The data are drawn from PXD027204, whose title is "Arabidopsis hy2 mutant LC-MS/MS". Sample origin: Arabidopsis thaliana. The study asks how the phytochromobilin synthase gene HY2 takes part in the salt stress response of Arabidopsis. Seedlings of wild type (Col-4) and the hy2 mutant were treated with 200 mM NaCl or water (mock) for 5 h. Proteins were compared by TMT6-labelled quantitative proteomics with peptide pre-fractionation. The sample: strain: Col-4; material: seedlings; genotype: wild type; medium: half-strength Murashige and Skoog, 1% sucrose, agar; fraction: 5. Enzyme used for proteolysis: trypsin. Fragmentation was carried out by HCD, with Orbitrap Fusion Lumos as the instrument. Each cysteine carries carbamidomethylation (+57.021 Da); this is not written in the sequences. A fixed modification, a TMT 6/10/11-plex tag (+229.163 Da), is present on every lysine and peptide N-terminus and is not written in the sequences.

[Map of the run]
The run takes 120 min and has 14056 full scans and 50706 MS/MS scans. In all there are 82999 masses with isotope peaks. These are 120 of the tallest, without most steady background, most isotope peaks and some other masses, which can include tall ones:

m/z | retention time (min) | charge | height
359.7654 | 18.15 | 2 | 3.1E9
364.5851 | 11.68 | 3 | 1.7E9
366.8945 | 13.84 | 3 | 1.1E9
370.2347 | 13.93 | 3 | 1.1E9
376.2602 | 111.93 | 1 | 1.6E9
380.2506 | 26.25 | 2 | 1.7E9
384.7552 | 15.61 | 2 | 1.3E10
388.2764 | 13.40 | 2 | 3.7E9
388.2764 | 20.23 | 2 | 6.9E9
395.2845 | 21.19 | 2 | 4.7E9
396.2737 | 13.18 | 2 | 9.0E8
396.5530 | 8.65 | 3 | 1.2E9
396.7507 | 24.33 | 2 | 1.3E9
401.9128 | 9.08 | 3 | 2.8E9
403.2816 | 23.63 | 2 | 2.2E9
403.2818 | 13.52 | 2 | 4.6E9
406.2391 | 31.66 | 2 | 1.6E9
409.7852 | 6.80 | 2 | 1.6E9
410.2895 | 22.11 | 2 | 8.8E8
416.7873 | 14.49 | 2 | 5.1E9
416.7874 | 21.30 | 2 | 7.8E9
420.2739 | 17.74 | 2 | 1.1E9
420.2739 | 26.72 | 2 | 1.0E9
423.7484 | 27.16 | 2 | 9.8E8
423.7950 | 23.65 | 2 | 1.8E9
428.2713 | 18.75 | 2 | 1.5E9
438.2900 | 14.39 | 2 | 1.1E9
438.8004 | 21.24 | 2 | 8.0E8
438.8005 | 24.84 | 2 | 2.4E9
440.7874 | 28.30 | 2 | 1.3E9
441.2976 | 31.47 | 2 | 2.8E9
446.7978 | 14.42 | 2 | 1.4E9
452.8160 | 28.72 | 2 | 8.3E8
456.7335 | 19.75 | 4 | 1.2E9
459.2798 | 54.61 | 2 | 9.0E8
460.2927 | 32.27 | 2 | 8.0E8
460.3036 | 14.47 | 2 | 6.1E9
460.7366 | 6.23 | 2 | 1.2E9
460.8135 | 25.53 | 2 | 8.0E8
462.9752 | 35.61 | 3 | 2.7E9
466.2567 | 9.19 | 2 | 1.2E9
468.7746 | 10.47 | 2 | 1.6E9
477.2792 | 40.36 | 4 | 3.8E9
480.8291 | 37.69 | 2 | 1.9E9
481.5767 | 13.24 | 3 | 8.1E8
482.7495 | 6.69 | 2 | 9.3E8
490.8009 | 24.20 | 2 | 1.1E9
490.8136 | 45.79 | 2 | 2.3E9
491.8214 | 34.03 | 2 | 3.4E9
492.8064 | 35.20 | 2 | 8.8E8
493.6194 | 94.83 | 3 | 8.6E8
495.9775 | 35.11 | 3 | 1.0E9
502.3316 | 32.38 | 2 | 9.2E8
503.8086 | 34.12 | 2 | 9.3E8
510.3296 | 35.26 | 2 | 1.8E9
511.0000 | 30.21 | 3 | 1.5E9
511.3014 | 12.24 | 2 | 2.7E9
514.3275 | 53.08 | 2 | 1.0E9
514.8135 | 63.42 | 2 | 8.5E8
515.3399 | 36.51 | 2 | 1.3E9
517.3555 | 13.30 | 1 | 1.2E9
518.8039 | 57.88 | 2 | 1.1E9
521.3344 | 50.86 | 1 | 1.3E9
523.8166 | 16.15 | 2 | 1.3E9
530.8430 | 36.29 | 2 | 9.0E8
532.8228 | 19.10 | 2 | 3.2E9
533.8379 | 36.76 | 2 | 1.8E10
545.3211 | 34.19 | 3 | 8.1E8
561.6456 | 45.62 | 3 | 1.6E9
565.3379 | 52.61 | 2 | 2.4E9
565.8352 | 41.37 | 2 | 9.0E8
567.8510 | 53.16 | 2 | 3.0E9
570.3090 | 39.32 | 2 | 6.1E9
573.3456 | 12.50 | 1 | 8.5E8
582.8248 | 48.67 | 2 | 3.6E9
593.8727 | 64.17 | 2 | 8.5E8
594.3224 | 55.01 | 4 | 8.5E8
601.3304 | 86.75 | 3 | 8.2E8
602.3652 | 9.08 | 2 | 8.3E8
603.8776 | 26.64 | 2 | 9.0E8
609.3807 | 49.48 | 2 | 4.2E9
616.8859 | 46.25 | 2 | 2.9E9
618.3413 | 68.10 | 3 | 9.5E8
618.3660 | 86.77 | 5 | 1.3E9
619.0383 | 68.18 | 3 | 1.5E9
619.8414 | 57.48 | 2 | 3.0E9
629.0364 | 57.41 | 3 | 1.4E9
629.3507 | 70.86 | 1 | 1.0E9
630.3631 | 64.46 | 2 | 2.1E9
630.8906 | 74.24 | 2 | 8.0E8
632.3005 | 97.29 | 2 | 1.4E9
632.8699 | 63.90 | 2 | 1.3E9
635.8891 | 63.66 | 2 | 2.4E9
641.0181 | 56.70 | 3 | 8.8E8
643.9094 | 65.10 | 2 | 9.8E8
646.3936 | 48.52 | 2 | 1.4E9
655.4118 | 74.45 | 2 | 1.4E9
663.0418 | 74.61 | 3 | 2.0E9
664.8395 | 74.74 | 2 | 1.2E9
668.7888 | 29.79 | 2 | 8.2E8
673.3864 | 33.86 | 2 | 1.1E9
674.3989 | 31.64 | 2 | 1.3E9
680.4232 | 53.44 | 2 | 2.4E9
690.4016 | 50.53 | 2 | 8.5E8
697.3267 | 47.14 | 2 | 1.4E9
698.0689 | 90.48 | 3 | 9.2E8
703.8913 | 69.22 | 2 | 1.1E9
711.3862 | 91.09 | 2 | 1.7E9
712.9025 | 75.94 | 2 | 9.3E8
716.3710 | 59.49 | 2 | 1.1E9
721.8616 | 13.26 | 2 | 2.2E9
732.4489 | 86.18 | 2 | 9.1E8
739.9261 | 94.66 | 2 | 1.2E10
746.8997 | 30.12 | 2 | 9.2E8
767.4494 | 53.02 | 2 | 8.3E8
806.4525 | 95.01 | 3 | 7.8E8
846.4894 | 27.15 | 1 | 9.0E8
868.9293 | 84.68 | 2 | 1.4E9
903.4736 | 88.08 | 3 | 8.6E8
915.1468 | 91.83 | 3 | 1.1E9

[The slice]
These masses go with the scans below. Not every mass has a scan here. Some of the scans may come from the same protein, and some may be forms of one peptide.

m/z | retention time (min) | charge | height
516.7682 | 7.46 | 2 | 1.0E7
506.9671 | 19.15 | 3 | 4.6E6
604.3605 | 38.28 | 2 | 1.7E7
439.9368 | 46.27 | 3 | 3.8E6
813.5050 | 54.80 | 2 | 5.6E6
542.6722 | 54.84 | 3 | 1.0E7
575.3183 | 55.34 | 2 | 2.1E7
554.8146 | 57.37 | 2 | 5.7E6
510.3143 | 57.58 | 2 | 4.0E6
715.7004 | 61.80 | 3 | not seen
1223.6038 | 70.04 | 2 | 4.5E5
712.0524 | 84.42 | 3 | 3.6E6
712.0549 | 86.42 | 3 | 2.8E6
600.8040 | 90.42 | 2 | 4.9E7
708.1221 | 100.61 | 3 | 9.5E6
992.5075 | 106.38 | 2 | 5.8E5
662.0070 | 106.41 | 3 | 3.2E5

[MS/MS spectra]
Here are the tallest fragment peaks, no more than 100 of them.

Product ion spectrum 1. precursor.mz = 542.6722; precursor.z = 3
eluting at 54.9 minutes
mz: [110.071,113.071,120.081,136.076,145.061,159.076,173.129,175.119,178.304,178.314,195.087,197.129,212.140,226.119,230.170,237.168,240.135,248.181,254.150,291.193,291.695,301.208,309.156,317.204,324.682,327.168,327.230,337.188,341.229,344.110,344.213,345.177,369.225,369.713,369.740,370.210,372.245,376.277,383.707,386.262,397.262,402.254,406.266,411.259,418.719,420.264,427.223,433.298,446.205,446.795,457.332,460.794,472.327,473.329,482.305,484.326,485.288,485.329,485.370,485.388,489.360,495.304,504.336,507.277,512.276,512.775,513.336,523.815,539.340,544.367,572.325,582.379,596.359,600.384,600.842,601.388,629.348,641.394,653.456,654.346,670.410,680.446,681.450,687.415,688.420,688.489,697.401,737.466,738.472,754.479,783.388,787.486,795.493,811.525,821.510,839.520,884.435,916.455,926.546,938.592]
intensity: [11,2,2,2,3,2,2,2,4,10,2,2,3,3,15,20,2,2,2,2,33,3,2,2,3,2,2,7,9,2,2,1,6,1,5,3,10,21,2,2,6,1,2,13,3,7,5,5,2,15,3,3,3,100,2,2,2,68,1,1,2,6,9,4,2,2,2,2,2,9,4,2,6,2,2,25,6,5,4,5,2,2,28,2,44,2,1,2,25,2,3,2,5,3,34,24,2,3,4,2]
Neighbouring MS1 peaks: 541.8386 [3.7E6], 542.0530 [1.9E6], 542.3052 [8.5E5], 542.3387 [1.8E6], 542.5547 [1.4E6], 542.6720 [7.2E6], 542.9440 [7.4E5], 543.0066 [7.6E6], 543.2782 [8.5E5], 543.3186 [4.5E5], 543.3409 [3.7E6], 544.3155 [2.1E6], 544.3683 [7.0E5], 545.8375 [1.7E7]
Assignments: 376.28 is y1 +K, 473.33 is y2 +P, 237.17 is y2 2+, 544.37 is y3 +A, 601.39 is y4 +G, 688.42 is y5 +S, 787.49 is y6 +V, 301.21 is b1 +A, 372.25 is b2 +A, 485.33 is b3 +L, 582.38 is b4 +P, 681.45 is b5 +V, 738.47 is b6 +G, 839.52 is b7 +T, 938.59 is b8 +V, 670.41 is y5-H2O, 821.51 is b7-H2O, 457.33 is a3, 653.46 is a5, 811.53 is a7, 145.06 is int(SG), 159.08 is int(GT), 197.13 is int(PV), 226.12 is int(GAP), 254.15 is int(PVG), 345.18 is int(GTVS), 230.17 is intact tag
Top candidate: AALPVGTVSGAPK - 99%
From: Anthranilate synthase alpha subunit 1, chloroplastic (ASA1, P32068)
Another precursor seems to contribute: GGYFEM[Oxidation]TNLPPR/3 at m/z 542.94, with 175.12 is y1, 344.21 is b2, 369.23 is y3, 507.28 is b3, 654.35 is b4, 697.40 is y6, 783.39 is b5

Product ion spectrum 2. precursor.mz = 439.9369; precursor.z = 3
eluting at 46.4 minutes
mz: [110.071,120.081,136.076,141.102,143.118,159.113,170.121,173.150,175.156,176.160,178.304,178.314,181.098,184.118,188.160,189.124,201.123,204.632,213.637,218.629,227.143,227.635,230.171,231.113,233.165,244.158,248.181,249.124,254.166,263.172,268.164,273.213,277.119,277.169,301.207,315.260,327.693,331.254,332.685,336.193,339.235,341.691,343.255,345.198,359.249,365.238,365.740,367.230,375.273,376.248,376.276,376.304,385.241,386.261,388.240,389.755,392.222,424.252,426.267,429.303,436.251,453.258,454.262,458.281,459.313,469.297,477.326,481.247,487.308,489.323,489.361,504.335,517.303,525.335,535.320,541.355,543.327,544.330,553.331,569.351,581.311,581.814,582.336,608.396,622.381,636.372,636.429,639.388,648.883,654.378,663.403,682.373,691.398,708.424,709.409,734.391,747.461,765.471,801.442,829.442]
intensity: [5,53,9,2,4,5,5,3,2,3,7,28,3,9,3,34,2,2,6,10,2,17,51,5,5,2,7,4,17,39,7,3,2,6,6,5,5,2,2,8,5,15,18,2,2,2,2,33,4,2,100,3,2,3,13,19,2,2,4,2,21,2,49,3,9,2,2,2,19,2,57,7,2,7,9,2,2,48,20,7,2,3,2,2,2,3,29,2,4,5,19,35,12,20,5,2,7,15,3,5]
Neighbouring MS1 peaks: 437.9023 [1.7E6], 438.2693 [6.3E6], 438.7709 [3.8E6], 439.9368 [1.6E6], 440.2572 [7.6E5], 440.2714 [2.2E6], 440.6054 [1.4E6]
Assignments: 376.28 is y1 +K, 489.36 is y2 +L, 636.43 is y3 +F, 765.47 is y4 +E, 367.23 is b1 +H, 184.12 is b1 2+, 454.26 is b2 +S, 227.64 is b2 2+, 553.33 is b3 +V, 277.17 is b3 2+, 682.37 is b4 +E, 341.69 is b4 2+, 829.44 is b5 +F, 359.25 is y1-NH3, 747.46 is y4-H2O, 436.25 is b2-H2O, 218.63 is b2-H2O 2+, 535.32 is b3-H2O, 268.16 is b3-H2O 2+, 332.69 is b4-H2O 2+, 339.24 is a1, 426.27 is a2, 525.34 is a3, 654.38 is a4, 801.44 is a5, 249.12 is int(EF-CO), 277.12 is int(EF), 110.07 is Imm-H, 120.08 is Imm-F, 230.17 is intact tag
Top candidate: HSVEFLK - 99%
From: Protein EXPORTIN 1A (XPO1, Q9SMV6)

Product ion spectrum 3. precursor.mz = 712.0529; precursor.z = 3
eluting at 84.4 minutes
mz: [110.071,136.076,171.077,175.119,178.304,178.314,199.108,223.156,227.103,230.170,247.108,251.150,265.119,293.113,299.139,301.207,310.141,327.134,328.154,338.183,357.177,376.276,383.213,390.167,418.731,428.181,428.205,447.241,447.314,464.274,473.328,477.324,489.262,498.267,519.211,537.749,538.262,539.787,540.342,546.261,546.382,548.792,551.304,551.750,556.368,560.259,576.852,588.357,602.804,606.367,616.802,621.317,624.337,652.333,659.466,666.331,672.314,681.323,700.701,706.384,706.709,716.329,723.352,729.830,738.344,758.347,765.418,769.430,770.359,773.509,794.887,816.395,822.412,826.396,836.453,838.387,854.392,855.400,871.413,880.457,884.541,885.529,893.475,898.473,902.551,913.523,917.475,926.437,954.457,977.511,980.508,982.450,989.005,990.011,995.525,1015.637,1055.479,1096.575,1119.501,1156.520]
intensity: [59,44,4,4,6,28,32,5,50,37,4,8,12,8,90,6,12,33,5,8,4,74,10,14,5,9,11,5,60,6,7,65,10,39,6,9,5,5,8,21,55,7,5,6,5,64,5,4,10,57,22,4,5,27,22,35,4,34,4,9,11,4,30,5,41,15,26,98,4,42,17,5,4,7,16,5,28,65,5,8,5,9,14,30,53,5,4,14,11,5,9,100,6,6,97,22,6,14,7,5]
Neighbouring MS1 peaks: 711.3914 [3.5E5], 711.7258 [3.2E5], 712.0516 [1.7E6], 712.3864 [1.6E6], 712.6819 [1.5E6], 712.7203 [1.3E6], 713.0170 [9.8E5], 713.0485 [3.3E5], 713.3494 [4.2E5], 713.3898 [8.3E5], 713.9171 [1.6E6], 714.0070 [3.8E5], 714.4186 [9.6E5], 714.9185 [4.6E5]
Assignments: 376.28 is y1 +K, 447.31 is y2 +A, 546.38 is y3 +V, 659.47 is y4 +L, 773.51 is y5 +N, 902.55 is y6 +E, 1015.64 is y7 +L, 576.85 is y8 2+ +H, 917.48 is y14 2+, 301.21 is b1 +A, 464.27 is b2 +Y, 551.30 is b3 +S, 666.33 is b4 +N[Deamidated], 723.35 is b5 +G, 854.39 is b6 +M, 982.45 is b7 +Q, 1119.50 is b8 +H, 560.26 is b8 2+, 616.80 is b9 2+ +L, 681.32 is b10 2+ +E, 738.34 is b11 2+ +N, 794.89 is b12 2+ +L, 884.54 is y6-H2O, 885.53 is y6-NH3, 551.75 is b8-NH3 2+, 672.31 is b10-H2O 2+, 729.83 is b11-NH3 2+, 826.40 is a6, 954.46 is a7, 223.16 is int(HL-CO), 251.15 is int(HL), 357.18 is int(LEN), 110.07 is Imm-H, 136.08 is Imm-Y, 230.17 is intact tag
Top candidate: AYSN[Deamidated]GMQHLENLVAK - 99%
From: Anthranilate synthase alpha subunit 1, chloroplastic (ASA1, P32068)

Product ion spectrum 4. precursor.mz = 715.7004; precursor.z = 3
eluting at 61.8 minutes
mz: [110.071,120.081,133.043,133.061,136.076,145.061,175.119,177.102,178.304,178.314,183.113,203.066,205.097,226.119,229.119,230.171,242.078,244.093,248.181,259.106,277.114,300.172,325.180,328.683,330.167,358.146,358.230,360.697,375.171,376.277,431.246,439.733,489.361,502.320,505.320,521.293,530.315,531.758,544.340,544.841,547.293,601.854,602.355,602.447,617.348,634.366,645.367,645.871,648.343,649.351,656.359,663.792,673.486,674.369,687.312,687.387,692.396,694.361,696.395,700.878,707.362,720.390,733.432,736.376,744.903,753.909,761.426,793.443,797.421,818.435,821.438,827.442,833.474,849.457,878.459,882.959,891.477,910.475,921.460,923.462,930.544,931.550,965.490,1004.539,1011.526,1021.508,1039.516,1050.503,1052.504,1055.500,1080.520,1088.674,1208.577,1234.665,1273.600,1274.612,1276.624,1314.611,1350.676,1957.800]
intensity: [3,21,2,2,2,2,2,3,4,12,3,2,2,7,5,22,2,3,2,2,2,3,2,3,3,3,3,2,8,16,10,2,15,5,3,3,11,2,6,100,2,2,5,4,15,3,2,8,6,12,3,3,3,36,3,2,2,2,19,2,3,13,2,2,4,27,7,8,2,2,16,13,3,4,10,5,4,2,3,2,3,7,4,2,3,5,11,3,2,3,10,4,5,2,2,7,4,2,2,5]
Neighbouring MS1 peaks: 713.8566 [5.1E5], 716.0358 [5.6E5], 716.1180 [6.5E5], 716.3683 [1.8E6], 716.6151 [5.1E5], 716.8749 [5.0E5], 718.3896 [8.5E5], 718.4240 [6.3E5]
Assignments: 376.28 is y1 +K, 489.36 is y2 +L, 602.45 is y3 +I, 673.49 is y4 +A, 547.29 is b3 +TSE, 648.34 is b4 +T, 761.43 is b5 +I, 921.46 is b6 +C, 1050.50 is b7 +E, 733.43 is a5, 133.04 is Imm-C(cam), 230.17 is intact tag, 649.35 is b4 iso1
Top candidate: TSETICENCM[Oxidation]AILK selected as M+1 - 90%
From: Protein EXPORTIN 1A (XPO1, Q9SMV6) (or a close relative)

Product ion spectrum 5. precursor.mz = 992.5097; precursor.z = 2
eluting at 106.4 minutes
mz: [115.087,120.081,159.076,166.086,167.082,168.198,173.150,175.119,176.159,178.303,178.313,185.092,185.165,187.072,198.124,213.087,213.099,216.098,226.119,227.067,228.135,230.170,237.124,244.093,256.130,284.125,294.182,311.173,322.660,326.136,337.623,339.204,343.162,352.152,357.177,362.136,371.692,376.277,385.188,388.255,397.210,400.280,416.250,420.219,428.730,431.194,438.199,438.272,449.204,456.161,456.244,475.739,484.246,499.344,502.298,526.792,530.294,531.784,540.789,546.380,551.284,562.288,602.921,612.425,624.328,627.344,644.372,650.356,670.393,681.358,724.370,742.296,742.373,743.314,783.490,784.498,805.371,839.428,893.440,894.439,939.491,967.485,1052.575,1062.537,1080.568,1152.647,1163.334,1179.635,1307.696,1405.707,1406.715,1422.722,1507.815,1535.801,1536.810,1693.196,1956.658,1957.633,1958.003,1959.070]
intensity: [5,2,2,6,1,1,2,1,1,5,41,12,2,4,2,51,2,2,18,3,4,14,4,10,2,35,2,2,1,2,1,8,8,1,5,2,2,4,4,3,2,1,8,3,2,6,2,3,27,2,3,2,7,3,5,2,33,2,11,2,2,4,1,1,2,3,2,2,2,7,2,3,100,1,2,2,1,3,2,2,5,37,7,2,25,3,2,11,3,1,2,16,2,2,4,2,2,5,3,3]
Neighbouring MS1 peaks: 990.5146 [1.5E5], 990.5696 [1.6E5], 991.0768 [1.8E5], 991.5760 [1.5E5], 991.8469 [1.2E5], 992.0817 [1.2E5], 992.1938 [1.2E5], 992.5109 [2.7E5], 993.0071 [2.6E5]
Assignments: 166.09 is y1 +F, 237.12 is y2 +A, 352.15 is y3 +D, 449.20 is y4 +P, 562.29 is y5 +L, 805.37 is y7 +QD, 416.25 is b1 +W, 530.29 is b2 +N, 627.34 is b3 +P, 742.37 is b4 +D, 839.43 is b5 +P, 967.49 is b6 +Q, 1080.57 is b7 +L, 1179.64 is b8 +V, 1307.70 is b9 +Q, 1422.72 is b10 +D, 1535.80 is b11 +L, 431.19 is y4-H2O, 1405.71 is b10-NH3, 388.26 is a1, 502.30 is a2, 939.49 is a6, 1052.58 is a7, 1507.82 is a11, 159.08 is int(DA-CO), 185.09 is int(PD-CO), 187.07 is int(DA), 198.12 is int(PQ-CO), 213.09 is int(PD), 216.10 is int(QD-CO), 226.12 is int(PQ), 228.14 is int(VQ), 244.09 is int(QD), 284.13 is int(PDA), 339.20 is int(PQL), 343.16 is int(VQD), 357.18 is int(QDL), 397.21 is int(LPDA), 438.20 is int(PDPQ), 438.27 is int(PQLV), 456.24 is int(LVQD), 551.28 is int(PDPQL), 650.36 is int(PDPQLV), 681.36 is int(PQLVQD), 120.08 is Imm-F, 230.17 is intact tag, 1406.72 is b10-NH3 iso1
Top candidate: WNPDPQLVQDLPDAF - 99%
From: Anthranilate synthase alpha subunit 1, chloroplastic (ASA1, P32068)

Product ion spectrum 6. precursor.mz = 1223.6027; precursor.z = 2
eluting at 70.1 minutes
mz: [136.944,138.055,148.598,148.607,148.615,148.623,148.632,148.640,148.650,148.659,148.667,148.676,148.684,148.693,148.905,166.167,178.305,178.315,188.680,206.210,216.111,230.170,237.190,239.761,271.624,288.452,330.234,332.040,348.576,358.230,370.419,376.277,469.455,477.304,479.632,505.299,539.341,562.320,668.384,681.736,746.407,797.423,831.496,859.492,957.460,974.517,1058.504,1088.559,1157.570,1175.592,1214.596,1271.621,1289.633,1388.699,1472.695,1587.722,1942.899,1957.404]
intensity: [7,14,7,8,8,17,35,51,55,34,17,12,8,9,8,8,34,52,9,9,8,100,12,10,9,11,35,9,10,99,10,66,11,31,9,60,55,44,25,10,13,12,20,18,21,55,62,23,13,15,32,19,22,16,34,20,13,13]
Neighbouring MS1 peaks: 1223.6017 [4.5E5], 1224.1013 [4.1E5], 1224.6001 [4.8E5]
Assignments: 376.28 is y1 +K, 539.34 is y2 +Y, 668.38 is y3 +E, 797.42 is y4 +E, 957.46 is y5 +C, 1058.50 is y6 +T, 1157.57 is y7 +V, 1271.62 is y8 +N, 1472.70 is y10 +NS, 1587.72 is y11 +D, 358.23 is b1 +Q, 505.30 is b2 +F, 562.32 is b3 +G, 746.41 is b5 +PS, 859.49 is b6 +L, 974.52 is b7 +D, 1088.56 is b8 +N, 1175.59 is b9 +S, 1289.63 is b10 +N, 1388.70 is b11 +V, 330.23 is a1, 477.30 is a2, 831.50 is a6, 1214.60 is p-H2O 2+, 230.17 is intact tag
Top candidate: QFGPSLDNSNVTCEEYK - 99%
From: Anthranilate synthase alpha subunit 1, chloroplastic (ASA1, P32068)

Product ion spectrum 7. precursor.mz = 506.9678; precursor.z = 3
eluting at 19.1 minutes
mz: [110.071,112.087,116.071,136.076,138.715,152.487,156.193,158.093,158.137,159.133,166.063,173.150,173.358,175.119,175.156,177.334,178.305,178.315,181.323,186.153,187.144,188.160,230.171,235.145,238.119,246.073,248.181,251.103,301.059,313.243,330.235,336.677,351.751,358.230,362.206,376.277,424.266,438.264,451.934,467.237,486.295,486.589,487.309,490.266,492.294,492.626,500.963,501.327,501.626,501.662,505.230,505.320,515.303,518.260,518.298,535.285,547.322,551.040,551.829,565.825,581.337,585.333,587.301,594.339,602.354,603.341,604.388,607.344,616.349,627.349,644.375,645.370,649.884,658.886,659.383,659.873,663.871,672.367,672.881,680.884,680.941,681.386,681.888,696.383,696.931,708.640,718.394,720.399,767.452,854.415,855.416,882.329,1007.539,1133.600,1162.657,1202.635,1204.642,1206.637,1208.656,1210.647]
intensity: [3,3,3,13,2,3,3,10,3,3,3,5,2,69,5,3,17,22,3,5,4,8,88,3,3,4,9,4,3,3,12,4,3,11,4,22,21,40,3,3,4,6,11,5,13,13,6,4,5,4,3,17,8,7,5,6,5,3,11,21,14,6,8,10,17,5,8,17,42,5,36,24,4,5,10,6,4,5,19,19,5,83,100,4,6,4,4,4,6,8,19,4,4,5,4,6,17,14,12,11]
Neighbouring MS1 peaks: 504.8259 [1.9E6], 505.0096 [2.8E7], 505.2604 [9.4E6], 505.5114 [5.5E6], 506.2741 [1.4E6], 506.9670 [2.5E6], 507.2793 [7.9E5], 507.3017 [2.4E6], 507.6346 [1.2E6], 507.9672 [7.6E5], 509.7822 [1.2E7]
Assignments: 175.12 is y1 +R, 547.32 is y5, 644.38 is y6 +P, 581.34 is y8 2+ +CK, 358.23 is b1 +Q, 518.26 is b2 +C, 438.26 is b3 2+ +K, 515.30 is b5 2+ +PG, 565.83 is b6 2+ +T, 616.35 is b7 2+ +T, 158.09 is y1-NH3, 627.35 is y6-NH3, 607.34 is b7-H2O 2+, 330.24 is a1, 490.27 is a2, 500.96 is p-H2O 3+, 112.09 is Imm-R-NH3, 230.17 is intact tag
Top candidate: QCKPGTTIR - 99%
From: Intermediate cleaving peptidase 55, mitochondrial (ICP55, F4HZG9)

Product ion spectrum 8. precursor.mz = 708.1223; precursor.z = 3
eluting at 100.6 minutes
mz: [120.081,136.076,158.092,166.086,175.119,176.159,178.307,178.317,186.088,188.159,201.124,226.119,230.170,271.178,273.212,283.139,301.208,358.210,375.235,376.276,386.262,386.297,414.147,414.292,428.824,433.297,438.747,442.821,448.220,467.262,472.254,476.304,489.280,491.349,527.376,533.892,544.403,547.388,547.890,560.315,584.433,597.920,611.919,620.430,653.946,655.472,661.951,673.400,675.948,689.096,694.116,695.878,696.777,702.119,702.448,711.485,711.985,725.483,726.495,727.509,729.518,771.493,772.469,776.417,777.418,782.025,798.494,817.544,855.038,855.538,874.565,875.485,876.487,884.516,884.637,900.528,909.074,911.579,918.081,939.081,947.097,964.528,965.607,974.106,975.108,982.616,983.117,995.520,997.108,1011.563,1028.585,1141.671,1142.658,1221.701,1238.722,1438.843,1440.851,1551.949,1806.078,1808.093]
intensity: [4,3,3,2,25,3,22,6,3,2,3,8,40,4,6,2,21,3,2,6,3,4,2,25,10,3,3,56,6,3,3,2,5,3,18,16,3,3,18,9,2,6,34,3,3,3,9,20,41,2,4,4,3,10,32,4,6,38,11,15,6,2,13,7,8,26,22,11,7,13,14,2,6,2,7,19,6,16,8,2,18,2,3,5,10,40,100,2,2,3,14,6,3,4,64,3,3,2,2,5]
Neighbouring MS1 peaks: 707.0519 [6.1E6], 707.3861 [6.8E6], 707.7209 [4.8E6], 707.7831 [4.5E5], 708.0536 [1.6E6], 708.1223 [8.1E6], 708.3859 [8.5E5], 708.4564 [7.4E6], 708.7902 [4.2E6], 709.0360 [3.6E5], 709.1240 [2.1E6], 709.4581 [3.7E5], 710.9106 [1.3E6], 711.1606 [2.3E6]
Assignments: 175.12 is y1 +R, 375.24 is y3 +SL, 489.28 is y4 +N, 560.32 is y5 +A, 673.40 is y6 +L, 772.47 is y7 +V, 900.53 is y8 +Q, 1028.59 is y9 +Q, 1141.67 is y10 +L, 1238.72 is y11 +P, 798.49 is y12 2+ +K, 855.04 is y13 2+ +I, 911.58 is y14 2+ +L, 301.21 is b1 +A, 414.29 is b2 +L, 527.38 is b3 +I, 884.64 is b4 +K, 442.82 is b4 2+, 491.35 is b5 2+ +P, 547.89 is b6 2+ +L, 611.92 is b7 2+ +Q, 675.95 is b8 2+ +Q, 725.48 is b9 2+ +V, 782.03 is b10 2+ +L, 817.54 is b11 2+ +A, 874.57 is b12 2+ +N, 918.08 is b13 2+ +S, 158.09 is y1-NH3, 271.18 is y2-NH3, 358.21 is y3-NH3, 472.25 is y4-NH3, 1011.56 is y9-NH3, 1221.70 is y11-NH3, 909.07 is b13-H2O 2+, 273.21 is a1, 386.30 is a2, 702.12 is p-H2O 3+, 702.45 is p-NH3 3+, 186.09 is int(AN), 201.12 is int(SL), 467.26 is int(PLQQ), 584.43 is int(LIK), 230.17 is intact tag, 855.54 is y13 2+ iso1
Top candidate: ALIKPLQQVLANSLR - 99%
From: ACT domain-containing protein ACR11 (ACR11, Q9FZ47)

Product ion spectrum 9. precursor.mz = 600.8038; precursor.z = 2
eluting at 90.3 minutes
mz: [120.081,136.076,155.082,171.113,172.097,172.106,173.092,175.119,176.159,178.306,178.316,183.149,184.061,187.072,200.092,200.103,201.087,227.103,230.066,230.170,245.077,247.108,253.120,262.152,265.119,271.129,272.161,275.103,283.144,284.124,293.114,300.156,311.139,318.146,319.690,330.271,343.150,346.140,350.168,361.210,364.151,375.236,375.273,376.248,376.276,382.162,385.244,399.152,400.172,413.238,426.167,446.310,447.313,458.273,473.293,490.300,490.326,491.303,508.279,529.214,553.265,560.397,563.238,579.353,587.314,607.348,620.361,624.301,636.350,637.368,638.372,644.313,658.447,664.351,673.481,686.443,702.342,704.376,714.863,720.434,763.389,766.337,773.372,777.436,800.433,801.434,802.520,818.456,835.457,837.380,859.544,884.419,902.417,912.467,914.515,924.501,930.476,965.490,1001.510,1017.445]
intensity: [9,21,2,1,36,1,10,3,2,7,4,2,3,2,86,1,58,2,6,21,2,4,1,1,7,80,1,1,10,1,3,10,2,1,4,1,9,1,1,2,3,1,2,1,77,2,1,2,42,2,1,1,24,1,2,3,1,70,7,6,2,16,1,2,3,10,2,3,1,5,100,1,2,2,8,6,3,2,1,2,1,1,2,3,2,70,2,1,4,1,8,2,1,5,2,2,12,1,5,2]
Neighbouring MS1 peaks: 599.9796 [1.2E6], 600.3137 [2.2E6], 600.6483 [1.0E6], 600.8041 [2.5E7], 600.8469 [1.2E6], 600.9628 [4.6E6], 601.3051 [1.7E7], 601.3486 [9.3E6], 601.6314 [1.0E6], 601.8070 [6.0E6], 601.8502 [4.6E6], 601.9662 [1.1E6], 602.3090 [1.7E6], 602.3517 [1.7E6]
Assignments: no assignments
Top candidate: no reliable match
Several fragments fit a peptide of similar m/z: MFVLDEADEM[Oxidation]LSR/3 at m/z 600.96, with 175.12 is y1, 262.15 is y2, 375.24 is y3, 508.28 is b2, 607.35 is b3, 720.43 is b4, 766.34 is y6, 835.46 is b5, 837.38 is y7

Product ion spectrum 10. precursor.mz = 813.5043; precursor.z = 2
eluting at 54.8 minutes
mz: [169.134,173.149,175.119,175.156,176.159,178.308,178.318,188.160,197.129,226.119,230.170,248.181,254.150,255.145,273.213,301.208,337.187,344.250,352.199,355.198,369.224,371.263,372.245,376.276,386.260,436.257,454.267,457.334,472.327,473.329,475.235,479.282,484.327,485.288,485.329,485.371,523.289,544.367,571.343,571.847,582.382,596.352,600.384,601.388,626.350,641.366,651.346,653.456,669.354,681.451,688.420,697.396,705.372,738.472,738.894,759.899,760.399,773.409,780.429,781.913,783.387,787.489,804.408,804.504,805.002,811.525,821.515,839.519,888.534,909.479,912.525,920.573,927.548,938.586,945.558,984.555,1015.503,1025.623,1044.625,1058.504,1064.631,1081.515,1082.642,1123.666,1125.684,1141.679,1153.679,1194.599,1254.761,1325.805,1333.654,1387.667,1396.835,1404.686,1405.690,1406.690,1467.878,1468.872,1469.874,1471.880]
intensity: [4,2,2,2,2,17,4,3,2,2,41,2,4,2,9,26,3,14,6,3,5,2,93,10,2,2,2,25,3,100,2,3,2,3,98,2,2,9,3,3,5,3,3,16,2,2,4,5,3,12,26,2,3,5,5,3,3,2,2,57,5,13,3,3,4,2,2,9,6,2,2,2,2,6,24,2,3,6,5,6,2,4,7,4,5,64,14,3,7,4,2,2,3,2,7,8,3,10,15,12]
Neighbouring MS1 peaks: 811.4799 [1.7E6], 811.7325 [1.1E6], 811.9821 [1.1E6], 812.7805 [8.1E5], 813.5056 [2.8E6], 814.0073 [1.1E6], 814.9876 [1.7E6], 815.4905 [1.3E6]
Same neutral mass as scan 1, at another charge and at about the same time. Shared peaks include that scan's b7, b8, y1, y2, y3, y4, y5 and y6.
Assignments: 376.28 is y1 +K, 473.33 is y2 +P, 544.37 is y3 +A, 601.39 is y4 +G, 688.42 is y5 +S, 787.49 is y6 +V, 888.53 is y7 +T, 945.56 is y8 +G, 1044.63 is y9 +V, 1141.68 is y10 +P, 571.34 is y10 2+, 1254.76 is y11 +L, 1325.81 is y12 +A, 301.21 is b1 +A, 372.25 is b2 +A, 485.33 is b3 +L, 582.38 is b4 +P, 681.45 is b5 +V, 738.47 is b6 +G, 839.52 is b7 +T, 938.59 is b8 +V, 1025.62 is b9 +S, 1082.64 is b10 +G, 1153.68 is b11 +A, 436.26 is y7-NH3 2+, 927.55 is y8-H2O, 1123.67 is y10-H2O, 821.52 is b7-H2O, 920.57 is b8-H2O, 1064.63 is b10-H2O, 273.21 is a1, 344.25 is a2, 457.33 is a3, 653.46 is a5, 811.53 is a7, 1125.68 is a11, 804.50 is p-H2O 2+, 169.13 is int(PV-CO), 197.13 is int(PV), 226.12 is int(GAP), 254.15 is int(PVG), 355.20 is int(PVGT), 454.27 is int(PVGTV), 230.17 is intact tag, 571.85 is y10 2+ iso1, 805.00 is p-H2O 2+ iso1
Top candidate: AALPVGTVSGAPK - 99%
From: Anthranilate synthase alpha subunit 1, chloroplastic (ASA1, P32068)
Another precursor seems to contribute: GGYFEM[Oxidation]TNLPPR/2 at m/z 813.91, with 175.12 is y1, 369.22 is y3, 596.35 is y5, 697.40 is y6, 783.39 is b5

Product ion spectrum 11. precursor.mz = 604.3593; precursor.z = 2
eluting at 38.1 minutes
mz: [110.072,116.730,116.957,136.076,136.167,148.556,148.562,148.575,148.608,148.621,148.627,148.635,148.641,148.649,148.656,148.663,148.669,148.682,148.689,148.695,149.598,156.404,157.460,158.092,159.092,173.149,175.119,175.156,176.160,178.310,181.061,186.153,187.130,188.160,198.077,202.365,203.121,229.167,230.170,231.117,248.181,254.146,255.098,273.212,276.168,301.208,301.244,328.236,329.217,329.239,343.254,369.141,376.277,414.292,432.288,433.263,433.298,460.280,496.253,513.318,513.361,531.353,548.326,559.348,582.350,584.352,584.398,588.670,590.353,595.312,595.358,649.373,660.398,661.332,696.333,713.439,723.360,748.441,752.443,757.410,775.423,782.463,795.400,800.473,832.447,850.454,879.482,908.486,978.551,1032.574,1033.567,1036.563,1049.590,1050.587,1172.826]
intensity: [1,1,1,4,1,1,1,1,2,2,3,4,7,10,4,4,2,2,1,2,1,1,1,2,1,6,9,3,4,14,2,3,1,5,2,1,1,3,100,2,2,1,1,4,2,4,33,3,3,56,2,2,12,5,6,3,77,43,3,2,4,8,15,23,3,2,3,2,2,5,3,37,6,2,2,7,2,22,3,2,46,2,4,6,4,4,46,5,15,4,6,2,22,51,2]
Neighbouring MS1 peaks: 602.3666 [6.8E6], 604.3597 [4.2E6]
Assignments: 376.28 is y1 +K, 433.30 is y2 +G, 548.33 is y3 +D, 649.37 is y4 +T, 748.44 is y5 +V, 879.48 is y6 +M, 329.24 is b1 +V, 460.28 is b2 +M, 559.35 is b3 +V, 660.40 is b4 +T, 775.42 is b5 +D, 832.45 is b6 +G, 757.41 is b5-H2O, 301.24 is a1, 432.29 is a2, 531.35 is a3, 595.36 is p-H2O 2+, 203.12 is int(MV-CO), 231.12 is int(MV), 230.17 is intact tag
Top candidate: VMVTDGK - 99%
From: Alcohol dehydrogenase-like 4 (At1g64710, Q8VZ49)
Another precursor seems to contribute: AIVAESYAR/2 at m/z 604.85, with 175.12 is y1, 414.29 is b2, 496.25 is y4, 513.36 is b3, 584.40 is b4, 696.33 is y6, 713.44 is b5, 795.40 is y7, 800.47 is b6, 908.49 is y8

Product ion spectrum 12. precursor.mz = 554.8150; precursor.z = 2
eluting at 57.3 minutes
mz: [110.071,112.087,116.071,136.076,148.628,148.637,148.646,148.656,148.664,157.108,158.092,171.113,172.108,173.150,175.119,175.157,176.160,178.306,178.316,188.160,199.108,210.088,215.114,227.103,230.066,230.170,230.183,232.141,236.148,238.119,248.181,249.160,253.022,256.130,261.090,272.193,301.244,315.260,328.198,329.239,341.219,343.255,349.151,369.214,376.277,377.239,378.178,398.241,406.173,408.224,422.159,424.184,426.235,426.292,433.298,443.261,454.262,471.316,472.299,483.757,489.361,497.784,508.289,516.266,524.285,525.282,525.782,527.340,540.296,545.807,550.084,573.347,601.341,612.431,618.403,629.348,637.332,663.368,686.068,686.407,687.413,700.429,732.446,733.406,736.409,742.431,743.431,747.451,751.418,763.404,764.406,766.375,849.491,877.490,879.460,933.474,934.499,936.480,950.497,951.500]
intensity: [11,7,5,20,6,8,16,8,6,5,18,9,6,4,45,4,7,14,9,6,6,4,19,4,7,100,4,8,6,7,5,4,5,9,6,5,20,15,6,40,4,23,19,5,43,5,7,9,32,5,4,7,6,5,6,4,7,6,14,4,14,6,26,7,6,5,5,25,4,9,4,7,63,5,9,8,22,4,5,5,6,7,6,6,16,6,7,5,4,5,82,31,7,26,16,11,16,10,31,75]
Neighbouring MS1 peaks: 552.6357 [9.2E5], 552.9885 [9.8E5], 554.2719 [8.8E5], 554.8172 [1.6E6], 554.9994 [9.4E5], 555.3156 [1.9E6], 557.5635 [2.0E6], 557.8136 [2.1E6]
Assignments: 175.12 is y1 +R, 232.14 is y2 +G, 508.29 is y4 +YI, 637.33 is y5 +E, 766.38 is y6 +E, 343.26 is b1 +I, 472.30 is b2 +E, 601.34 is b3 +E, 764.41 is b4 +Y, 877.49 is b5 +I, 157.11 is y1-H2O, 158.09 is y1-NH3, 215.11 is y2-NH3, 328.20 is y3-NH3, 315.26 is a1, 573.35 is a3, 736.41 is a4, 849.49 is a5, 545.81 is p-H2O 2+, 422.16 is int(EEY), 112.09 is Imm-R-NH3, 136.08 is Imm-Y, 230.17 is intact tag
Top candidate: IEEYIGR - 99%
From: Intermediate cleaving peptidase 55, mitochondrial (ICP55, F4HZG9)

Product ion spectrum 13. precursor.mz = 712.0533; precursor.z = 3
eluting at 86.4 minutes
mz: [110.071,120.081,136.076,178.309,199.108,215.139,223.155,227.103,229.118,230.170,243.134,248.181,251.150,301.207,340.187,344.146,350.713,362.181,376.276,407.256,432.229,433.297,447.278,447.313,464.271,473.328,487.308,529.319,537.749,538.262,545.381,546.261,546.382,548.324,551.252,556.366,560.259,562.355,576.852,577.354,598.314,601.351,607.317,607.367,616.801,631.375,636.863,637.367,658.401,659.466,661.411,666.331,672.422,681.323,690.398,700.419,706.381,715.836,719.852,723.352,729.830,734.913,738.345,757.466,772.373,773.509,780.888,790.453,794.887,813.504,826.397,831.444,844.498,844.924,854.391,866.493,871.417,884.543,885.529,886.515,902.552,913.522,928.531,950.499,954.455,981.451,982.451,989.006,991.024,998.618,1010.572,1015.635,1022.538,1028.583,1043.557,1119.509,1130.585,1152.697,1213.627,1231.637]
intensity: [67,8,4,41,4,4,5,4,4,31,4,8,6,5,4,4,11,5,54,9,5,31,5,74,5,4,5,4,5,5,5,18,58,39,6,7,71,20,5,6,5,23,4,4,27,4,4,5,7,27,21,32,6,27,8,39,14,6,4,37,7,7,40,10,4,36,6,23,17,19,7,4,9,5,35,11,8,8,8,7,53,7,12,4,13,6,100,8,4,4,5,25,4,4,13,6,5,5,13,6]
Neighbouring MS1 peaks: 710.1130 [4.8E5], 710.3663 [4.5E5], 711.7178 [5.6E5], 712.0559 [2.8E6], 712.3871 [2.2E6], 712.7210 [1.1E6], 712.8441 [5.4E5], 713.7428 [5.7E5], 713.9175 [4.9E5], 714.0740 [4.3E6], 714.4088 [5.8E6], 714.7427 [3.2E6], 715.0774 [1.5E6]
Same precursor as scan 3, but 2 min later. The peaks in common include scan 3's y1, y2, y3, y4, y5, y6, y7 and y8 2+.
Assignments: 376.28 is y1 +K, 447.31 is y2 +A, 546.38 is y3 +V, 659.47 is y4 +L, 773.51 is y5 +N, 902.55 is y6 +E, 1015.64 is y7 +L, 1152.70 is y8 +H, 576.85 is y8 2+, 734.91 is y11 2+ +GMQ, 301.21 is b1 +A, 464.27 is b2 +Y, 666.33 is b4 +SN[Deamidated], 723.35 is b5 +G, 854.39 is b6 +M, 982.45 is b7 +Q, 1119.51 is b8 +H, 560.26 is b8 2+, 616.80 is b9 2+ +L, 681.32 is b10 2+ +E, 738.35 is b11 2+ +N, 794.89 is b12 2+ +L, 884.54 is y6-H2O, 885.53 is y6-NH3, 998.62 is y7-NH3, 551.25 is b8-H2O 2+, 729.83 is b11-NH3 2+, 871.42 is b14-NH3 2+, 826.40 is a6, 954.46 is a7, 706.38 is p-NH3 3+, 215.14 is int(LE-CO), 223.16 is int(HL-CO), 243.13 is int(LE), 251.15 is int(HL), 110.07 is Imm-H, 136.08 is Imm-Y, 230.17 is intact tag, 577.35 is y8 2+ iso1
Top candidate: AYSN[Deamidated]GMQHLENLVAK - 95%
From: Anthranilate synthase alpha subunit 1, chloroplastic (ASA1, P32068)

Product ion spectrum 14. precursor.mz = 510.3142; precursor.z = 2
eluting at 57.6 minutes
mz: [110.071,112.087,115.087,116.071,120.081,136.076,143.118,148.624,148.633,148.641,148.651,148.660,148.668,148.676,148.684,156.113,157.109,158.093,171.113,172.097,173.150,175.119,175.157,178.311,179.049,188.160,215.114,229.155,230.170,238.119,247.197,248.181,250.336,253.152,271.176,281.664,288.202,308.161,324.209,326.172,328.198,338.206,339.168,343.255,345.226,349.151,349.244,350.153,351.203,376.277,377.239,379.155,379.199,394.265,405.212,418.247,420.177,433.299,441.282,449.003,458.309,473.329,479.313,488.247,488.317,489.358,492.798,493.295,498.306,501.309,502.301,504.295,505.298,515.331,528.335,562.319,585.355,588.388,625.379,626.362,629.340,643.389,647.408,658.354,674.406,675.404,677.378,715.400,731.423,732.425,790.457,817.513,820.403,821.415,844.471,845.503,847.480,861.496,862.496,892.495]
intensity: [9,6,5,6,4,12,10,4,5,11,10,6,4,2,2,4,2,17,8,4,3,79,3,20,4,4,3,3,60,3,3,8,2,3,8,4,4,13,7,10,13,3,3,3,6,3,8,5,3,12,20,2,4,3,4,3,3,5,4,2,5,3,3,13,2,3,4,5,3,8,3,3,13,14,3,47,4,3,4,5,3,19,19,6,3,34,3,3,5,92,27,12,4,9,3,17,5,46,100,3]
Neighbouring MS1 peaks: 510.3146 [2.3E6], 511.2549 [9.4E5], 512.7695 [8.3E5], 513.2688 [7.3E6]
Assignments: 175.12 is y1 +R, 288.20 is y2 +I, 345.23 is y3 +G, 458.31 is y4 +I, 515.33 is y5 +G, 643.39 is y6 +Q, 377.24 is b1 +F, 505.30 is b2 +Q, 562.32 is b3 +G, 675.40 is b4 +I, 732.43 is b5 +G, 845.50 is b6 +I, 157.11 is y1-H2O, 158.09 is y1-NH3, 271.18 is y2-NH3, 328.20 is y3-NH3, 441.28 is y4-NH3, 498.31 is y5-NH3, 626.36 is y6-NH3, 715.40 is b5-NH3, 349.24 is a1, 647.41 is a4, 817.51 is a6, 501.31 is p-H2O 2+, 143.12 is int(GI-CO), 171.11 is int(GI), 112.09 is Imm-R-NH3, 120.08 is Imm-F, 230.17 is intact tag
Top candidate: FQGIGIR - 99%
From: Intermediate cleaving peptidase 55, mitochondrial (ICP55, F4HZG9)

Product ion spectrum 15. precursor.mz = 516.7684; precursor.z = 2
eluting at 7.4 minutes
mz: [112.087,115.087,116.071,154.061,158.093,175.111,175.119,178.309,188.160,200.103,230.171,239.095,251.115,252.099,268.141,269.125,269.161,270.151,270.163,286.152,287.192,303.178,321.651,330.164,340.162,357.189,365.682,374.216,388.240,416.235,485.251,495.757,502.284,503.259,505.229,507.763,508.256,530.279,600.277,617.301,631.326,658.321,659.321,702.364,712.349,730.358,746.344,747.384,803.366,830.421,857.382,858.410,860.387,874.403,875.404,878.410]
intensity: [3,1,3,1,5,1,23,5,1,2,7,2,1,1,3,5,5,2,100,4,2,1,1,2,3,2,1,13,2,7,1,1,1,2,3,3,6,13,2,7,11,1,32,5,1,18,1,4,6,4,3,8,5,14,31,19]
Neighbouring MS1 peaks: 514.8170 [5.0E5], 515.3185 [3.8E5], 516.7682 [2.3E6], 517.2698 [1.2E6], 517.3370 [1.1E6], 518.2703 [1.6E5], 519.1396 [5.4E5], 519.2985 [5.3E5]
Assignments: 175.12 is y1 +R, 303.18 is y2 +Q, 374.22 is y3 +A, 503.26 is y4 +E, 617.30 is y5 +N, 746.34 is y6 +E, 287.19 is b1 +G, 416.24 is b2 +E, 530.28 is b3 +N, 659.32 is b4 +E, 730.36 is b5 +A, 858.41 is b6 +Q, 158.09 is y1-NH3, 286.15 is y2-NH3, 357.19 is y3-NH3, 485.25 is y4-H2O, 600.28 is y5-NH3, 712.35 is b5-H2O, 388.24 is a2, 502.28 is a3, 631.33 is a4, 702.36 is a5, 830.42 is a6, 507.76 is p-H2O 2+, 508.26 is p-NH3 2+, 112.09 is Imm-R-NH3, 230.17 is intact tag
Top candidate: GENEAQR - 99%
From: Alcohol dehydrogenase-like 4 (At1g64710, Q8VZ49)

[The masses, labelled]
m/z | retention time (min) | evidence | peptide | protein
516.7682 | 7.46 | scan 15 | GENEAQR | At1g64710
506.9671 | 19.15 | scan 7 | QCKPGTTIR | ICP55
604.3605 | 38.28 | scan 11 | VMVTDGK | At1g64710
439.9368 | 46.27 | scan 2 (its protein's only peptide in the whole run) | HSVEFLK | XPO1 (rests on one peptide)
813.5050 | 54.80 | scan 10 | AALPVGTVSGAPK | ASA1
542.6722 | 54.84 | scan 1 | AALPVGTVSGAPK | ASA1
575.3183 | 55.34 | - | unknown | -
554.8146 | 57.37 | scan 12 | IEEYIGR | ICP55
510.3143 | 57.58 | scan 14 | FQGIGIR | ICP55
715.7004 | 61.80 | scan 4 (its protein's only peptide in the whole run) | TSETICENCM[Oxidation]AILK selected as M+1 | XPO1 (or a close relative) (rests on one peptide)
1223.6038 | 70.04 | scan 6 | QFGPSLDNSNVTCEEYK | ASA1
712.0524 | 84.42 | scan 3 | AYSN[Deamidated]GMQHLENLVAK | ASA1
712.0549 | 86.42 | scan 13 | AYSN[Deamidated]GMQHLENLVAK | ASA1
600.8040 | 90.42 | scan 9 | unknown | -
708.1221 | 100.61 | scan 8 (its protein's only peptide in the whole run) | ALIKPLQQVLANSLR | ACR11 (rests on one peptide)
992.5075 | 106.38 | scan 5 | WNPDPQLVQDLPDAF | ASA1
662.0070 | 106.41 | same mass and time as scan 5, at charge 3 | WNPDPQLVQDLPDAF | ASA1

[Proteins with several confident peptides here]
- Scans 1, 3, 5, 6, 10 and 13: 4 peptides of Anthranilate synthase alpha subunit 1, chloroplastic (ASA1, P32068). These scans cover residues 175-189, 260-274, 294-310 and 476-488 of its 595 residues.
- Scans 2 and 4: 2 peptides of Protein EXPORTIN 1A (XPO1, Q9SMV6). These scans cover residues 150-163 and 677-683 of its 1075 residues. 1 of the peptides could also come from a close relative.
- Scans 7, 12 and 14: 3 peptides of Intermediate cleaving peptidase 55, mitochondrial (ICP55, F4HZG9). These scans cover residues 54-60, 339-347 and 425-431 of its 493 residues.
- Scans 11 and 15: 2 peptides of Alcohol dehydrogenase-like 4 (At1g64710, Q8VZ49). These scans cover residues 56-62 and 125-131 of its 380 residues.